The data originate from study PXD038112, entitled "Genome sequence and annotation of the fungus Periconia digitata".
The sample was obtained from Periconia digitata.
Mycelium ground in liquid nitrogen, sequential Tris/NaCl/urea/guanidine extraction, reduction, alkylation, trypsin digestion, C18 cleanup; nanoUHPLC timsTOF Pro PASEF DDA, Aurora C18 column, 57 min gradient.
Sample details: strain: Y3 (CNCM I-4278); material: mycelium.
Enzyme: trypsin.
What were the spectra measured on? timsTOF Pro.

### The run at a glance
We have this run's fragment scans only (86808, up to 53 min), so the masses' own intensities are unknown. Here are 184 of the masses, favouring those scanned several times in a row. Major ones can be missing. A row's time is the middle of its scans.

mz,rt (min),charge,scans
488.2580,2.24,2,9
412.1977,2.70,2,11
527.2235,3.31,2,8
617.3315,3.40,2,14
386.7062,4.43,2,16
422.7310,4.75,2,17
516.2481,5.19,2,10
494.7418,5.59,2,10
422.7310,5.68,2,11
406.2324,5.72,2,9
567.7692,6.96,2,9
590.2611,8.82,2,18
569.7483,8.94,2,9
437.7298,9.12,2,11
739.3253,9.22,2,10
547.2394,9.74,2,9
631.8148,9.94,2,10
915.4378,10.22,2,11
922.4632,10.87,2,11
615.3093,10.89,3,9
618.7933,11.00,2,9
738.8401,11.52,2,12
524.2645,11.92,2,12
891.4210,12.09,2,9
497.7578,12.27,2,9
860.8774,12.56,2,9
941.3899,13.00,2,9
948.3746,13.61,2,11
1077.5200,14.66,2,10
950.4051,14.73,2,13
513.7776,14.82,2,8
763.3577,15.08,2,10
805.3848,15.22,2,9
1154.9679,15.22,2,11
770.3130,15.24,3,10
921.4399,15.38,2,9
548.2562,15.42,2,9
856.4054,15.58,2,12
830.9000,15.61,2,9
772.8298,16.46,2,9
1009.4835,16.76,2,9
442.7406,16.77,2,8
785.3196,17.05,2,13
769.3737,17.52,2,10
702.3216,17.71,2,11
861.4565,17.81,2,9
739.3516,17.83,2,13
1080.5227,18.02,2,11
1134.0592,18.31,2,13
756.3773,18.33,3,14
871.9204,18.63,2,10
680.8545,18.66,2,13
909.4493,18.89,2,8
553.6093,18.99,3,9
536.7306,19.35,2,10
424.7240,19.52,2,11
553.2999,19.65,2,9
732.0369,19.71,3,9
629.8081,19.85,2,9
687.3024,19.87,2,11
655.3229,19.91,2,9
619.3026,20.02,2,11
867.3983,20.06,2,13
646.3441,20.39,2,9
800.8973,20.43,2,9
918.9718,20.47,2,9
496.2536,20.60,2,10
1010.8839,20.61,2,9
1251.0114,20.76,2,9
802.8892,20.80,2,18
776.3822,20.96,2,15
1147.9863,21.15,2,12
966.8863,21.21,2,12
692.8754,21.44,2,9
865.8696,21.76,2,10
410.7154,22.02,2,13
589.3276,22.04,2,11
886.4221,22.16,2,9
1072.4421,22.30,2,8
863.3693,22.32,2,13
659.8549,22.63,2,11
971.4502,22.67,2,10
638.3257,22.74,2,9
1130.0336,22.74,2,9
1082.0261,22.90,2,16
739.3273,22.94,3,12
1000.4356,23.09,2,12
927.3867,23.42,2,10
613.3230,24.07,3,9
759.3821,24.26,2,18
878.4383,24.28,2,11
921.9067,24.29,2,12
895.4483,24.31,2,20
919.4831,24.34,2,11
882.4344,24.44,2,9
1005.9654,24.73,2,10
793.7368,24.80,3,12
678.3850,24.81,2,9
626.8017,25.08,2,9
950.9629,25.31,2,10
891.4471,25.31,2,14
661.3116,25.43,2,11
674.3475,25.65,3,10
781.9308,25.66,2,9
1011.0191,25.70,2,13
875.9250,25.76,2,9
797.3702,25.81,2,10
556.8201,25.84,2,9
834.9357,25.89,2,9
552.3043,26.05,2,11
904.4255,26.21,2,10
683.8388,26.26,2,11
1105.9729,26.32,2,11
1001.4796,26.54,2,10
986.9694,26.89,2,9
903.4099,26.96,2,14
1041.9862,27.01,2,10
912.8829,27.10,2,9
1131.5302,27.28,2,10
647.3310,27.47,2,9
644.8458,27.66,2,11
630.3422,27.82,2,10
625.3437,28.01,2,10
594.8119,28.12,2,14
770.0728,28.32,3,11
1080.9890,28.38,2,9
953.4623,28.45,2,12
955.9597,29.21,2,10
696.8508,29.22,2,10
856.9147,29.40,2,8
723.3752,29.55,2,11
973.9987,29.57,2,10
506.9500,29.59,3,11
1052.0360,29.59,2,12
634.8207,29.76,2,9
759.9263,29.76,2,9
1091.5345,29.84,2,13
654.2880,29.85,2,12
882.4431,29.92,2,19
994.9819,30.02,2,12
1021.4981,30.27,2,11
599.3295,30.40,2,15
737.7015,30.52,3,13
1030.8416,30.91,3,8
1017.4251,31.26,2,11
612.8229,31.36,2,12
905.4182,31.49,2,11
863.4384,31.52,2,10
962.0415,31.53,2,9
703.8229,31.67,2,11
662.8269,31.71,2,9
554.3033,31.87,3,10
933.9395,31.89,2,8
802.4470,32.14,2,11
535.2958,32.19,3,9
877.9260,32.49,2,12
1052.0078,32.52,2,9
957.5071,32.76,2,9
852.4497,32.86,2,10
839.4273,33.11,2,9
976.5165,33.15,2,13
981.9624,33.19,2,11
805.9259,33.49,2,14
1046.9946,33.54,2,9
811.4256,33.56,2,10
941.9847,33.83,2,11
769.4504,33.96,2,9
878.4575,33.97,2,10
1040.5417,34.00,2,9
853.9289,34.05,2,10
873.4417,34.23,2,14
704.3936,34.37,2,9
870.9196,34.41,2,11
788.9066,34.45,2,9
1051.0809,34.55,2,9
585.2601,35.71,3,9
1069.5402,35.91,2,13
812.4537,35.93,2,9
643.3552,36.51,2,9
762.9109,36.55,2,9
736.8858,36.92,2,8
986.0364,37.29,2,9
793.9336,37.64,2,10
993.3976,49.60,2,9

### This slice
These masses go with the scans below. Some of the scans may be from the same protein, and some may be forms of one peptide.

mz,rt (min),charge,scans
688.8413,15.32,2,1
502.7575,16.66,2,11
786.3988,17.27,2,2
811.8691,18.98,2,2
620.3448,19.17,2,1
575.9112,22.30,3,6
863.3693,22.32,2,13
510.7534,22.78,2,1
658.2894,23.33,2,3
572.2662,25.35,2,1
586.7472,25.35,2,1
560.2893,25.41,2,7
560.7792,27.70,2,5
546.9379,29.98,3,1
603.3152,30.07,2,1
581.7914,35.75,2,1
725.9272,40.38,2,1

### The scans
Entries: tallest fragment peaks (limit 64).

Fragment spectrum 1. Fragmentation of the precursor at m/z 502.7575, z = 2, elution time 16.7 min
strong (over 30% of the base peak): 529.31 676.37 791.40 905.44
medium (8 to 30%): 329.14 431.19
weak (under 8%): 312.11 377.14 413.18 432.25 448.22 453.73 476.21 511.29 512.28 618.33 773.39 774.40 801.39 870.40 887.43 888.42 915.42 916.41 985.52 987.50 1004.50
Fragment matches:
- y(4), 432.25
- y(5) +P, 529.31
- y(6) +F, 676.37
- y(7) +D, 791.40
- y(8) +N, 905.44
- b(3) +VND, 329.14
- b(4) +F, 476.21
- y(5)-18, 511.29
- y(5)-17, 512.28
- y(7)-18, 773.39
- y(8)-18, 887.43
- b(3)-17, 312.11
- a(4), 448.22
- prec, 1004.50
Likeliest peptide: VNDFPSAVR
Reliability: 99%

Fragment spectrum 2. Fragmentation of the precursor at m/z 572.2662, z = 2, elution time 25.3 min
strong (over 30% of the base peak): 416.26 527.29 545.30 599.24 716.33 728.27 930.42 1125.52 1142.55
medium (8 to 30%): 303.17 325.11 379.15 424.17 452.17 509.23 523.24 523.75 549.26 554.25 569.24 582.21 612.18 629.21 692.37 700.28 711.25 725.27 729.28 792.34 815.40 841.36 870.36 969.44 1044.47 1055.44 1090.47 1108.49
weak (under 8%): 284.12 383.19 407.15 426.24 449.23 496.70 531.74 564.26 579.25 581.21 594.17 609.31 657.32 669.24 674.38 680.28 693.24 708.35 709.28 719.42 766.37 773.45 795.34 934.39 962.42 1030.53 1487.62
Fragment matches:
- y(2) +QR, 303.17
- y(3) +L, 416.26
- y(4) +E, 545.30
- y(5) +F, 692.37
- y(7) +D(al)V, 930.42
- y(8) +N, 1044.47
- b(4), 452.17
- b(5) +F, 599.24
- b(6) +E, 728.27
- b(7) +L, 841.36
- b(8) +Q, 969.44
- y(4)-18, 527.29
- b(5)-18, 581.21
- b(5)-17, 582.21
- b(6)-17, 711.25
- a(3), 325.11
- a(6), 700.28
Likeliest peptide: VNDVFELQR, carrying an aluminium ion in place of three protons (+23.958 Da) at an undetermined site
Reliability: 90%

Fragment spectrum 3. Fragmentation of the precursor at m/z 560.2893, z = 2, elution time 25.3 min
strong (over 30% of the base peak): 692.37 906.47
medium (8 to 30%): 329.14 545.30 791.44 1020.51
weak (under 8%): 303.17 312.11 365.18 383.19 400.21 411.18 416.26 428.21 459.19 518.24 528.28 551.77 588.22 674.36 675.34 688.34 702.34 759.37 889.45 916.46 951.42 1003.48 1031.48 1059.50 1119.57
Against scan 2, this peptide measures about 23.95 Da lighter. The peaks in common include that scan's y(2), y(3), y(4) and y(5). Moved by the same mass: that scan's b(4) to 428.21, y(7) to 906.47, y(8) to 1020.51.
Fragment matches:
- y(2) +QR, 303.17
- y(3) +L, 416.26
- y(4) +E, 545.30
- y(5) +F, 692.37
- y(6) +V, 791.44
- y(7) +D, 906.47
- y(8) +N, 1020.51
- b(3) +VND, 329.14
- b(4) +V, 428.21
- y(4)-17, 528.28
- y(5)-18, 674.36
- y(5)-17, 675.34
- y(8)-17, 1003.48
- b(3)-17, 312.11
- b(4)-17, 411.18
- a(4), 400.21
- prec-17^2, 551.77
- prec, 1119.57
Likeliest peptide: VNDVFELQR
Reliability: 99%

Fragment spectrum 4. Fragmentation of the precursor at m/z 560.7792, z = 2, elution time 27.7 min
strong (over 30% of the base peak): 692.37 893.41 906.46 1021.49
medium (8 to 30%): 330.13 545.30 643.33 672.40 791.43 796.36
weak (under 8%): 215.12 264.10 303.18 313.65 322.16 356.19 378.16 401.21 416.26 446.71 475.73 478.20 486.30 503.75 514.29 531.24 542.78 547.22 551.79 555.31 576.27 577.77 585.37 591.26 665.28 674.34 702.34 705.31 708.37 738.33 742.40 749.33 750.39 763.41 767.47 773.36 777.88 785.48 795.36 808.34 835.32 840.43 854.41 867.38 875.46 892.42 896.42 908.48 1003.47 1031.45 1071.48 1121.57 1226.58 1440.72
Against scan 3, the neutral mass is about 0.98 Da heavier. The peaks in common include scan 3's y(2), y(3), y(4), y(5), y(6) and y(7). Shifted by that mass: scan 3's b(3) to 330.13, y(8) to 1021.49.
Fragment matches:
- y(2) +QR, 303.18
- y(3) +L, 416.26
- y(4) +E, 545.30
- y(5) +F, 692.37
- y(6) +V, 791.43
- y(7) +D, 906.46
- y(8) +N(deam), 1021.49
- b(3) +VN(deam)D, 330.13
- b(5) +VF, 576.27
- b(6) +E, 705.31
- y(8)-18, 1003.47
Likeliest peptide: VN(deam)DVFELQR
Reliability: 99%

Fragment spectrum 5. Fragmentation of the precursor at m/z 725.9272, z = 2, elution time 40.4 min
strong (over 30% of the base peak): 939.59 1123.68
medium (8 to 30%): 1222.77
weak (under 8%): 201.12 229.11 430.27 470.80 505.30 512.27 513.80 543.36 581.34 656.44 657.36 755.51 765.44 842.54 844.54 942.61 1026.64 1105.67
Fragment matches:
- y(4), 430.27
- y(5) +I, 543.36
- y(6) +I, 656.44
- y(7) +V, 755.51
- y(8) +S, 842.54
- y(9) +P, 939.59
- y(10) +S, 1026.64
- y(11) +P, 1123.68
- y(12) +V, 1222.77
- b(2) +DL, 229.11
- b(5) +VPS, 512.27
- y(10)-17^2, 505.30
- y(11)-18, 1105.67
- a(2), 201.12
Likeliest peptide: DLVPSPSVIIAALR
Reliability: 99%

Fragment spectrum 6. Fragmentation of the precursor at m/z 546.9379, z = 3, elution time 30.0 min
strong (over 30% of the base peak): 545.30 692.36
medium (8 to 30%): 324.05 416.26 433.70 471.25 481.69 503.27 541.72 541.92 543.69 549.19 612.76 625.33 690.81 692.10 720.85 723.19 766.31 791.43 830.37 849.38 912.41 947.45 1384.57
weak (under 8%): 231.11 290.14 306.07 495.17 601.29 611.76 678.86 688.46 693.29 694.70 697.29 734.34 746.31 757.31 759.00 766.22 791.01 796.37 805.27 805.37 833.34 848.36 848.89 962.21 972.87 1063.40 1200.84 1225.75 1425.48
Compared with scan 3, this peptide measures about 519.23 Da heavier. Shared peaks include scan 3's y(3), y(4), y(5) and y(6). Shifted by that mass: that scan's b(3) to 848.36 (b(7) here), b(4) to 947.45 (b(8) here).
Fragment matches:
- y(3) +LQR, 416.26
- y(4) +E, 545.30
- y(5) +F, 692.36
- y(6) +V, 791.43
- b(7), 848.36
- b(8) +V, 947.45
- b(5)-18, 601.29
- b(7)-18, 830.37
Likeliest peptide: EFDKVNDVFELQR
Reliability: 90%

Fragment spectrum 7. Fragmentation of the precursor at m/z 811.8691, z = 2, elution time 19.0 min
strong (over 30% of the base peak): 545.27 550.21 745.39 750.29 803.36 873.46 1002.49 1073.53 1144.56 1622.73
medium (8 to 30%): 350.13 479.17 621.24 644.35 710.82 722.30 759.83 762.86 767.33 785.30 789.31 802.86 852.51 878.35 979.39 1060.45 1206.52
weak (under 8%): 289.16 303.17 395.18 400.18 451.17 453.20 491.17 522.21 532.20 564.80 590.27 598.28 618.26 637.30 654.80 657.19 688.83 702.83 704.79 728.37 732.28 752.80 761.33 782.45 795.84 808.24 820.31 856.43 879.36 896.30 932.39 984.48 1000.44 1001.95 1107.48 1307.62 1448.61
Fragment matches:
- y(2) +QR, 303.17
- y(4) +QN, 545.27
- y(5) +V, 644.35
- y(6) +T, 745.39
- y(7) +Q, 873.46
- y(8) +E, 1002.49
- y(9) +A, 1073.53
- y(10) +A, 1144.56
- y(11)^2 +E, 637.30
- b(3) +SDF, 350.13
- b(4) +E, 479.17
- b(5) +A, 550.21
- b(6) +A, 621.24
- b(7) +E, 750.29
- b(8) +Q, 878.35
- b(9) +T, 979.39
- b(11) +VQ, 1206.52
- b(13) +NQ, 1448.61
- y(6)-17, 728.37
- y(7)-17, 856.43
- y(8)-18, 984.48
- y(13)-17^2, 759.83
- b(5)-18, 532.20
- b(7)-18, 732.28
- b(10)-18, 1060.45
- a(5), 522.21
- prec-18^2, 802.86
- prec-17^2, 803.36
- prec, 1622.73
- int. AAEQ, 400.18
Likeliest peptide: SDFEAAEQTVQNQR
Reliability: 99%

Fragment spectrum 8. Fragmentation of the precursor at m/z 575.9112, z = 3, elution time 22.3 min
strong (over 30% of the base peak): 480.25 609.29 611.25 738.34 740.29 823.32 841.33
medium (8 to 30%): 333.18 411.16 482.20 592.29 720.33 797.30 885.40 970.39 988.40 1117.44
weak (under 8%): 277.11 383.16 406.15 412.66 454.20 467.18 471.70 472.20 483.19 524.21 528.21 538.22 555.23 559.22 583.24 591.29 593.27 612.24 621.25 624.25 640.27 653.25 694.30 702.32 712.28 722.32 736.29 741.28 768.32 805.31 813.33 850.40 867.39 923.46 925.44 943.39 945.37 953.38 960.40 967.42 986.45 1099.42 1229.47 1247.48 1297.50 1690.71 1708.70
Fragment matches:
- y(3) +SAR, 333.18
- y(4) +F, 480.25
- y(5) +E, 609.29
- y(6) +E, 738.34
- y(7) +F, 885.40
- y(8) +T, 986.45
- b(4), 411.16
- b(5) +A, 482.20
- b(8) +EET, 841.33
- b(9) +F, 988.40
- b(10) +E, 1117.44
- b(10)^2, 559.22
- y(5)-18, 591.29
- y(6)-18, 720.33
- y(7)-18, 867.39
- b(8)-18, 823.32
- b(9)-18, 970.39
- b(10)-18, 1099.42
- a(5), 454.20
- a(8), 813.33
- a(9), 960.40
- int. FE, 277.11
- int. FEE, 406.15
Likeliest peptide: SDAHAEETFEEFSAR
Reliability: 99%

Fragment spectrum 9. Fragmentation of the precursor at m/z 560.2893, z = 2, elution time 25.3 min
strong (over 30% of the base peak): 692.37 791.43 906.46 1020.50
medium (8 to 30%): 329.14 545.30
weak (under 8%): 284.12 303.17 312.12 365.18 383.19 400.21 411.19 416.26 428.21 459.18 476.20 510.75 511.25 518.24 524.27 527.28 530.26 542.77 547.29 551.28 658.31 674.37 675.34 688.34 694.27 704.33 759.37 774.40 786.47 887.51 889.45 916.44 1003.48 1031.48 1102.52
Same precursor as scan 3 and at about the same time. Shared peaks include that scan's b(4), y(2), y(3), y(4), y(5), y(6), y(7) and y(8).
Fragment matches:
- y(2) +QR, 303.17
- y(3) +L, 416.26
- y(4) +E, 545.30
- y(5) +F, 692.37
- y(6) +V, 791.43
- y(7) +D, 906.46
- y(8) +N, 1020.50
- y(8)^2, 510.75
- b(3) +VND, 329.14
- b(4) +V, 428.21
- b(6) +FE, 704.33
- y(4)-18, 527.28
- y(5)-17, 675.34
- y(6)-17, 774.40
- y(7)-17, 889.45
- y(8)-17, 1003.48
- b(3)-17, 312.12
- b(4)-17, 411.19
- a(4), 400.21
- prec-18^2, 551.28
Likeliest peptide: VNDVFELQR
Reliability: 99%

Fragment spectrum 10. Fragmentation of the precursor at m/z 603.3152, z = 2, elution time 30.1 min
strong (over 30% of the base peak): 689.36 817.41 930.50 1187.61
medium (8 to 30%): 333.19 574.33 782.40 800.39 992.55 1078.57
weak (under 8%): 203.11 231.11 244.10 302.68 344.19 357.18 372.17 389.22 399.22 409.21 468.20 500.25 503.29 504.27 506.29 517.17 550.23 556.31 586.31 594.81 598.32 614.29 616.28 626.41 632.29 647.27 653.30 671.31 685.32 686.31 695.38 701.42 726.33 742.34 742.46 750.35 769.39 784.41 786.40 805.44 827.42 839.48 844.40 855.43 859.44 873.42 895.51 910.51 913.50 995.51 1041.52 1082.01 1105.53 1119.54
Fragment matches:
- y(2) +WK, 333.19
- y(4) +GI, 503.29
- y(5) +A, 574.33
- y(6) +D, 689.36
- y(7) +Q, 817.41
- y(7)^2, 409.21
- y(8) +I, 930.50
- b(3) +QFI, 389.22
- b(5) +QD, 632.29
- b(8) +AGI, 873.42
- y(7)-17, 800.39
- b(4)-17, 500.25
- b(5)-18, 614.29
- b(6)-18, 685.32
- b(6)-17, 686.31
- b(7)-18, 742.34
- b(8)-18, 855.43
- b(9)-18, 1041.52
- prec-17^2, 594.81
- int. IQD, 357.18
Likeliest peptide: QFIQDAGIWK
Reliability: 99%

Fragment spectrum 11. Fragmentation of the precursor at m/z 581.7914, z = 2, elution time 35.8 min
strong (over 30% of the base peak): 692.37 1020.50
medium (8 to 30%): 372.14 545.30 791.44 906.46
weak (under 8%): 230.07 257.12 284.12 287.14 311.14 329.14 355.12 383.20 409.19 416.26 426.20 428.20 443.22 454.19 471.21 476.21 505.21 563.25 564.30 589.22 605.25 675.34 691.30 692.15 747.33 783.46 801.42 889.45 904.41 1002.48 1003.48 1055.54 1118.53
Compared with scan 3, this peptide measures about 43.00 Da heavier. Shared peaks include scan 3's y(3), y(4), y(5), y(6), y(7) and y(8). Shifted by that mass: that scan's b(3) to 372.14, b(4) to 471.21.
Fragment matches:
- y(3) +LQR, 416.26
- y(4) +E, 545.30
- y(5) +F, 692.37
- y(6) +V, 791.44
- y(7) +D, 906.46
- y(8) +N, 1020.50
- b(2) +(carb)-VN, 257.12
- b(3) +D, 372.14
- b(4) +V, 471.21
- b(6) +FE, 747.33
- y(5)-17, 675.34
- y(8)-18, 1002.48
- y(8)-17, 1003.48
- b(3)-17, 355.12
- b(4)-17, 454.19
- a(4), 443.22
- int. NDV, 329.14
- int. NDVF, 476.21
Likeliest peptide: (carb)-VNDVFELQR
Reliability: 55%
Other contenders: another sequence or form (45%)

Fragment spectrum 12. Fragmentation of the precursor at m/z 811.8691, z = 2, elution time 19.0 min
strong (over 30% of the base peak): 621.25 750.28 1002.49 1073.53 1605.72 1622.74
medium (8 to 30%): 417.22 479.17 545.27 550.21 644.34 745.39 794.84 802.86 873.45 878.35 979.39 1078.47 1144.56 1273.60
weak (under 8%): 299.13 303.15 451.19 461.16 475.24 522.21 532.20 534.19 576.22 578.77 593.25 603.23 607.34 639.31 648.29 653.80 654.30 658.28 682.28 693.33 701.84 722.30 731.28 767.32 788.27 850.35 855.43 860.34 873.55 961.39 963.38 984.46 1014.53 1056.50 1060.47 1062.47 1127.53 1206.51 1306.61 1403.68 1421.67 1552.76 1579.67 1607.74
Same precursor as scan 7 and at about the same time. Shared peaks include scan 7's b(11), y(4), y(5), y(6), y(7), y(8), y(9) and y(10).
Fragment matches:
- y(3) +NQR, 417.22
- y(4) +Q, 545.27
- y(5) +V, 644.34
- y(6) +T, 745.39
- y(7) +Q, 873.45
- y(8) +E, 1002.49
- y(9) +A, 1073.53
- y(10) +A, 1144.56
- y(11) +E, 1273.60
- b(4), 479.17
- b(5) +A, 550.21
- b(6) +A, 621.25
- b(7) +E, 750.28
- b(8) +Q, 878.35
- b(9) +T, 979.39
- b(10) +V, 1078.47
- b(11) +Q, 1206.51
- y(7)-18, 855.43
- y(8)-18, 984.46
- y(9)-17, 1056.50
- y(10)-17, 1127.53
- y(12)-18^2, 701.84
- b(4)-18, 461.16
- b(5)-18, 532.20
- b(6)-18, 603.23
- b(8)-18, 860.34
- b(9)-18, 961.39
- b(10)-18, 1060.47
- a(5), 522.21
- a(6), 593.25
- a(8), 850.35
- prec-18^2, 802.86
Likeliest peptide: SDFEAAEQTVQNQR
Reliability: 99%

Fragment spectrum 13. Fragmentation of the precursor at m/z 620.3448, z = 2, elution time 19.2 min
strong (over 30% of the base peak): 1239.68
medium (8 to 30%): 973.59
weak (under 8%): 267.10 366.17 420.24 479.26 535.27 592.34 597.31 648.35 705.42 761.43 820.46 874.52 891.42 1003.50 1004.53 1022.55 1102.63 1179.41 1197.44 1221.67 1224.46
Fragment matches:
- y(4), 420.24
- y(5) +D, 535.27
- y(6) +I, 648.35
- y(7) +L, 761.43
- y(8) +I, 874.52
- y(9) +V, 973.59
- y(10) +E, 1102.63
- b(2) +HE, 267.10
- b(3) +V, 366.17
- b(4) +I, 479.26
- b(5) +L, 592.34
- b(6) +I, 705.42
- b(7) +D, 820.46
- b(9) +TT, 1022.55
- b(9)-18, 1004.53
- prec, 1239.68
Likeliest peptide: HEVILIDTTAK
Reliability: 99%

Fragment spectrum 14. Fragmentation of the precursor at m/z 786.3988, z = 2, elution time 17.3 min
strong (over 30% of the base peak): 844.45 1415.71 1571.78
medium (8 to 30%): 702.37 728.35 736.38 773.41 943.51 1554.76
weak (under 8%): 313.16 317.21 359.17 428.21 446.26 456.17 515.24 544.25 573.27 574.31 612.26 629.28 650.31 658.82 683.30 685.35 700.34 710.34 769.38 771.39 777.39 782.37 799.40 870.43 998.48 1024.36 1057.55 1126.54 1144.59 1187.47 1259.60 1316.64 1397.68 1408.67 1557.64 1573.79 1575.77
Fragment matches:
- y(3) +GLK, 317.21
- y(4) +E, 446.26
- y(5) +Q, 574.31
- y(6) +Q, 702.37
- y(7) +A, 773.41
- y(8) +A, 844.45
- y(9) +V, 943.51
- y(10) +N, 1057.55
- y(11) +S, 1144.59
- y(12) +D, 1259.60
- y(13) +G, 1316.64
- y(13)^2, 658.82
- y(14) +V, 1415.71
- b(5), 428.21
- b(6) +S, 515.24
- b(7) +N, 629.28
- b(8) +V, 728.35
- b(9) +A, 799.40
- b(10) +A, 870.43
- b(11) +Q, 998.48
- b(12) +Q, 1126.54
- y(6)-17, 685.35
- y(13)-17^2, 650.31
- y(14)-18, 1397.68
- b(7)-17, 612.26
- b(8)-18, 710.34
- b(9)-17, 782.37
- b(15)-17, 1408.67
- a(9), 771.39
- prec-18^2, 777.39
- prec, 1571.78
Likeliest peptide: GVVGDSNVAAQQEGLK
Reliability: 99%

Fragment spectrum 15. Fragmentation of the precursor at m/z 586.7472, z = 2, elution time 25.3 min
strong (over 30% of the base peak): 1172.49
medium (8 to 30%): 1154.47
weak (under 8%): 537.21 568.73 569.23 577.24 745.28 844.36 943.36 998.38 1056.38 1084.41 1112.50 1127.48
Fragment matches:
- y(5), 745.28
- y(6) +V, 844.36
- y(8)^2 +ND, 537.21
- b(8), 998.38
- y(8)-17, 1056.38
- prec, 1172.49
Likeliest peptide: VNDVFELQR and an iron(III) ion in place of three protons (+52.911 Da), position not fixed by the fragments
Reliability: 40%
Other contenders: another sequence or form (60%)

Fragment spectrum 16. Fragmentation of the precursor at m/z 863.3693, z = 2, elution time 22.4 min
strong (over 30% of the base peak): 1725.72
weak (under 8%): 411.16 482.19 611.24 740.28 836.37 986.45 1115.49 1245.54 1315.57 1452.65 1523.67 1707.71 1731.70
Same neutral mass as scan 8, at another charge and at about the same time. Recurring here: scan 8's b(4), b(5) and y(8).
Fragment matches:
- y(8), 986.45
- y(9) +E, 1115.49
- y(11) +AE, 1315.57
- y(12) +H, 1452.65
- y(13) +A, 1523.67
- b(4), 411.16
- b(5) +A, 482.19
- b(6) +E, 611.24
- b(7) +E, 740.28
- prec, 1725.72
Likeliest peptide: SDAHAEETFEEFSAR
Reliability: 90%

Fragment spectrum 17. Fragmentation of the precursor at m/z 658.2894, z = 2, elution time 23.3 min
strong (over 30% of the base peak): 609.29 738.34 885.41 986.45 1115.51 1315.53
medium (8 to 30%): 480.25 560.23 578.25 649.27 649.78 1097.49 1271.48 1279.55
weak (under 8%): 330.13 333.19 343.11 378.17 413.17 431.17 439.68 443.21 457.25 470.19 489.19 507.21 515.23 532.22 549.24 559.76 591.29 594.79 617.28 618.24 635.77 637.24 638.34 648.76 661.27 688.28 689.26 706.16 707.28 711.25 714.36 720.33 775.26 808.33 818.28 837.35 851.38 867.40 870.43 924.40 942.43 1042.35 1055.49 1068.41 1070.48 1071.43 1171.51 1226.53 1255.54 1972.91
Compared with scan 8, this peptide measures about 410.15 Da lighter. Recurring here: scan 8's y(3), y(4), y(5), y(6), y(7) and y(8). Shifted by that mass: that scan's b(8) to 431.17 (b(4) here), b(9) to 578.25 (b(5) here), b(10) to 707.28 (b(6) here).
Fragment matches:
- y(3) +SAR, 333.19
- y(4) +F, 480.25
- y(5) +E, 609.29
- y(6) +E, 738.34
- y(7) +F, 885.41
- y(7)^2, 443.21
- y(8) +T, 986.45
- y(9) +E, 1115.51
- b(3) +AEE, 330.13
- b(4) +T, 431.17
- b(5) +F, 578.25
- b(6) +E, 707.28
- y(5)-18, 591.29
- y(6)-18, 720.33
- y(7)-18, 867.40
- y(9)-18, 1097.49
- y(9)-18^2, 549.24
- y(10)-18, 1226.53
- b(4)-18, 413.17
- b(5)-18, 560.23
- prec-18^2, 649.27
- prec-17^2, 649.78
Likeliest peptide: AEETFEEFSAR
Reliability: 99%

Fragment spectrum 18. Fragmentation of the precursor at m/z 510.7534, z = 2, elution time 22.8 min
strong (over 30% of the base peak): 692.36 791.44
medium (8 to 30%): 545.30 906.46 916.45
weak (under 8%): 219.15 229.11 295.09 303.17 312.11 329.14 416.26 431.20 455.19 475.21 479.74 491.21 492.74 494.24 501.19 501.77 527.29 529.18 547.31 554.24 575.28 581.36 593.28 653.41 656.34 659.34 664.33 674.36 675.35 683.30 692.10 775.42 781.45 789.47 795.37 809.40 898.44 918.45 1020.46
Against scan 3, this peptide measures about 99.07 Da lighter. Recurring here: scan 3's y(2), y(3), y(4), y(5), y(6) and y(7). Moved by the same mass: scan 3's b(4) to 329.14 (b(3) here).
Fragment matches:
- y(2) +QR, 303.17
- y(3) +L, 416.26
- y(4) +E, 545.30
- y(5) +F, 692.36
- y(6) +V, 791.44
- y(7) +D, 906.46
- b(3) +NDV, 329.14
- y(4)-18, 527.29
- y(5)-18, 674.36
- y(5)-17, 675.35
- b(3)-17, 312.11
- int. DVFE, 491.21
Likeliest peptide: NDVFELQR
Reliability: 99%

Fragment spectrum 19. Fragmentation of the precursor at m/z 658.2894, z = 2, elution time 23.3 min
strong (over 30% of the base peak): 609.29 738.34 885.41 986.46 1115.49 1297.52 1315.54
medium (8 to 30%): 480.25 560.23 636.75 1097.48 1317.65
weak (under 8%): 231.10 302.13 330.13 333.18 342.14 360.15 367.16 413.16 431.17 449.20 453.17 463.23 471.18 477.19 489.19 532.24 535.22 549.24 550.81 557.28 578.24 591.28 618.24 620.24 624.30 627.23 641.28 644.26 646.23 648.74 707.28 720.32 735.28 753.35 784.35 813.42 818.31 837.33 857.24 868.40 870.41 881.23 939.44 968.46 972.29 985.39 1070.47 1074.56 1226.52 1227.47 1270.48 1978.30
Same precursor as scan 17 and at about the same time. Recurring here: scan 17's b(6), y(3), y(4), y(5), y(6), y(7), y(8) and y(9).
Fragment matches:
- y(3) +SAR, 333.18
- y(4) +F, 480.25
- y(5) +E, 609.29
- y(6) +E, 738.34
- y(7) +F, 885.41
- y(8) +T, 986.46
- y(9) +E, 1115.49
- b(3) +AEE, 330.13
- b(4) +T, 431.17
- b(5) +F, 578.24
- b(6) +E, 707.28
- y(4)-17, 463.23
- y(5)-18, 591.28
- y(6)-18, 720.32
- y(9)-18, 1097.48
- y(9)-18^2, 549.24
- y(10)-18, 1226.52
- b(4)-18, 413.16
- b(5)-18, 560.23
- b(7)-18, 818.31
- a(3), 302.13
Likeliest peptide: AEETFEEFSAR
Reliability: 99%

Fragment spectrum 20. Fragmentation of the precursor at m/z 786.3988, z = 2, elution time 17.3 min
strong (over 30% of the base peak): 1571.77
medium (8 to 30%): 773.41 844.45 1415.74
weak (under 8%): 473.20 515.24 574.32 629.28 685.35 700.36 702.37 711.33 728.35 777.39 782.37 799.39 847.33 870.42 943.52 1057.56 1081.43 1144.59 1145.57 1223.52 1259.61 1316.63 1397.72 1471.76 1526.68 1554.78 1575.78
The same precursor as scan 14 and at about the same time. Recurring here: scan 14's y(6), y(7), y(8), y(9), y(10), y(11), y(12) and y(13).
Fragment matches:
- y(5), 574.32
- y(6) +Q, 702.37
- y(7) +A, 773.41
- y(8) +A, 844.45
- y(9) +V, 943.52
- y(10) +N, 1057.56
- y(11) +S, 1144.59
- y(12) +D, 1259.61
- y(13) +G, 1316.63
- b(6), 515.24
- b(7) +N, 629.28
- b(8) +V, 728.35
- b(9) +A, 799.39
- b(10) +A, 870.42
- y(6)-17, 685.35
- b(8)-17, 711.33
- a(8), 700.36
- prec-18^2, 777.39
Likeliest peptide: GVVGDSNVAAQQEGLK
Reliability: 99%

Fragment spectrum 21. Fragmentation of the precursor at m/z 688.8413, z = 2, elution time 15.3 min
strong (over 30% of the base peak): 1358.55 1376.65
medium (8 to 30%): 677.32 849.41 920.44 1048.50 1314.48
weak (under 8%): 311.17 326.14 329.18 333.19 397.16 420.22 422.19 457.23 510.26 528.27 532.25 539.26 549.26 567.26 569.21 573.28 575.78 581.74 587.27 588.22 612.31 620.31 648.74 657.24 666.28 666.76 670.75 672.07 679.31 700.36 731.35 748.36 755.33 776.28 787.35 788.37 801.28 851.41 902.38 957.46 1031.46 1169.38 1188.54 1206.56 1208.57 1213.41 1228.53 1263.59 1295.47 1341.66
Fragment matches:
- y(2) +WK, 333.19
- y(3) +S, 420.22
- y(4) +E, 549.26
- y(5) +A, 620.31
- y(6) +G, 677.32
- y(7) +A, 748.36
- y(8) +T, 849.41
- y(9) +A, 920.44
- y(10) +Q, 1048.50
- y(12) +GT, 1206.56
- y(13) +G, 1263.59
- b(4), 329.18
- b(5) +Q, 457.23
- b(6) +A, 528.27
- b(8) +TA, 700.36
- b(11) +GAE, 957.46
- y(4)-17, 532.25
- y(7)-17, 731.35
- y(10)-17, 1031.46
- y(12)-18, 1188.54
- b(4)-18, 311.17
- b(6)-18, 510.26
Likeliest peptide: IGGTQATAGAESWK
Reliability: 99%

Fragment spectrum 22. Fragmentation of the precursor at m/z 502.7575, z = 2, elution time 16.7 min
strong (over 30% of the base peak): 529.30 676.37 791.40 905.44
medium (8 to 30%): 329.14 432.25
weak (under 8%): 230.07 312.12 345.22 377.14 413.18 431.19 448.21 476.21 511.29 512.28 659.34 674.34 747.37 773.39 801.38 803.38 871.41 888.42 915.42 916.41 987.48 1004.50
The same precursor as scan 1 and at about the same time. The peaks in common include scan 1's b(3), b(4), y(4), y(5), y(6), y(7) and y(8).
Fragment matches:
- y(3) +AVR, 345.22
- y(4) +S, 432.25
- y(5) +P, 529.30
- y(6) +F, 676.37
- y(7) +D, 791.40
- y(8) +N, 905.44
- b(3) +VND, 329.14
- b(4) +F, 476.21
- y(5)-18, 511.29
- y(5)-17, 512.28
- y(6)-17, 659.34
- y(7)-18, 773.39
- y(8)-17, 888.42
- b(3)-17, 312.12
- a(4), 448.21
- int. NDF, 377.14
Likeliest peptide: VNDFPSAVR
Reliability: 99%

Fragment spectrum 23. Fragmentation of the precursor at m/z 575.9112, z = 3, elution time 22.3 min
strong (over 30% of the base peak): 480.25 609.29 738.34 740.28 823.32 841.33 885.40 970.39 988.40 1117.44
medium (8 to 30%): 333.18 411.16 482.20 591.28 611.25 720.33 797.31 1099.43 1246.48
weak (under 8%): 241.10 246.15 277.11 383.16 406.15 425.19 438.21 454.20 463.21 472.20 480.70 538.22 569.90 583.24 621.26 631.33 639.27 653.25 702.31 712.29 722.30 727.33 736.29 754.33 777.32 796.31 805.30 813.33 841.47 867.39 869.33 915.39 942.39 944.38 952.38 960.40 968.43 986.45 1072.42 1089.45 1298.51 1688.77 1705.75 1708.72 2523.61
Same precursor as scan 8 and at about the same time. Recurring here: that scan's b(9), b(10), y(3), y(4), y(5), y(6), y(7) and y(8).
Fragment matches:
- y(2) +AR, 246.15
- y(3) +S, 333.18
- y(4) +F, 480.25
- y(5) +E, 609.29
- y(6) +E, 738.34
- y(7) +F, 885.40
- y(8) +T, 986.45
- b(4), 411.16
- b(5) +A, 482.20
- b(6) +E, 611.25
- b(7) +E, 740.28
- b(8) +T, 841.33
- b(9) +F, 988.40
- b(10) +E, 1117.44
- b(11) +E, 1246.48
- y(5)-18, 591.28
- y(6)-18, 720.33
- y(7)-18, 867.39
- y(8)-18, 968.43
- b(8)-18, 823.32
- b(9)-18, 970.39
- b(10)-18, 1099.43
- a(4), 383.16
- a(6), 583.24
- a(7), 712.29
- a(8), 813.33
- a(9), 960.40
- a(10), 1089.45
- int. FE, 277.11
Likeliest peptide: SDAHAEETFEEFSAR
Reliability: 99%

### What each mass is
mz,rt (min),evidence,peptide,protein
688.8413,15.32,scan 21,IGGTQATAGAESWK,TOG domain-containing protein (A0A9W4U7R2)
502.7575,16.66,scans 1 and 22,VNDFPSAVR,"Cytochrome c oxidase subunit 6, mitochondrial (A0A9W4U654)"
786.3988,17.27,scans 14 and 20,GVVGDSNVAAQQEGLK,TOG domain-containing protein (A0A9W4U7R2)
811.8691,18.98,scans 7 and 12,SDFEAAEQTVQNQR,TOG domain-containing protein (A0A9W4U7R2)
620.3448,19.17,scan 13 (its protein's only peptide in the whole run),HEVILIDTTAK,Uncharacterized protein (A0A9W4XYZ3) (rests on one peptide)
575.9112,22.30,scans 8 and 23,SDAHAEETFEEFSAR,"Cytochrome c oxidase subunit 6, mitochondrial (A0A9W4U654)"
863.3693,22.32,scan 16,SDAHAEETFEEFSAR,"Cytochrome c oxidase subunit 6, mitochondrial (A0A9W4U654)"
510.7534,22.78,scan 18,NDVFELQR,"Cytochrome c oxidase subunit 6, mitochondrial (A0A9W4U654)"
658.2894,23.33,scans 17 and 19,AEETFEEFSAR,"Cytochrome c oxidase subunit 6, mitochondrial (A0A9W4U654)"
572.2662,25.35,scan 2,"VNDVFELQR plus an aluminium ion in place of three protons (+23.958 Da), site not determined","Cytochrome c oxidase subunit 6, mitochondrial (A0A9W4U654)"
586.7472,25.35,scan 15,VNDVFELQR with an iron(III) ion in place of three protons (+52.911 Da) (unlocalised) (only a guess),"Cytochrome c oxidase subunit 6, mitochondrial (A0A9W4U654), if the peptide is right"
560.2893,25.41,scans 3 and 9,VNDVFELQR,"Cytochrome c oxidase subunit 6, mitochondrial (A0A9W4U654)"
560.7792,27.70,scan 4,VN(deam)DVFELQR,"Cytochrome c oxidase subunit 6, mitochondrial (A0A9W4U654)"
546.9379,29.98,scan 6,EFDKVNDVFELQR,"Cytochrome c oxidase subunit 6, mitochondrial (A0A9W4U654)"
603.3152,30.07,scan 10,QFIQDAGIWK,TOG domain-containing protein (A0A9W4U7R2)
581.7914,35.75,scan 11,(carb)-VNDVFELQR (uncertain),"Cytochrome c oxidase subunit 6, mitochondrial (A0A9W4U654), if the peptide is right"
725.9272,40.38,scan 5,DLVPSPSVIIAALR,"Cytochrome c oxidase subunit 6, mitochondrial (A0A9W4U654)"

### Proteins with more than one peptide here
- Scans 1, 2, 3, 4, 5, 6, 8, 9, 16, 17, 18, 19, 22 and 23: 7 peptides of Cytochrome c oxidase subunit 6, mitochondrial (PDIGIT_LOCUS3078, A0A9W4U654). These scans cover residues 41-55, 59-71, 80-93 and 98-106 of its 148 residues. Scans 11 and 15 may belong here too.
- Scans 7, 10, 12, 14, 20 and 21: 4 peptides of TOG domain-containing protein (PDIGIT_LOCUS3430, A0A9W4U7R2). These scans cover residues 49-74, 720-733 and 827-840 of its 867 residues.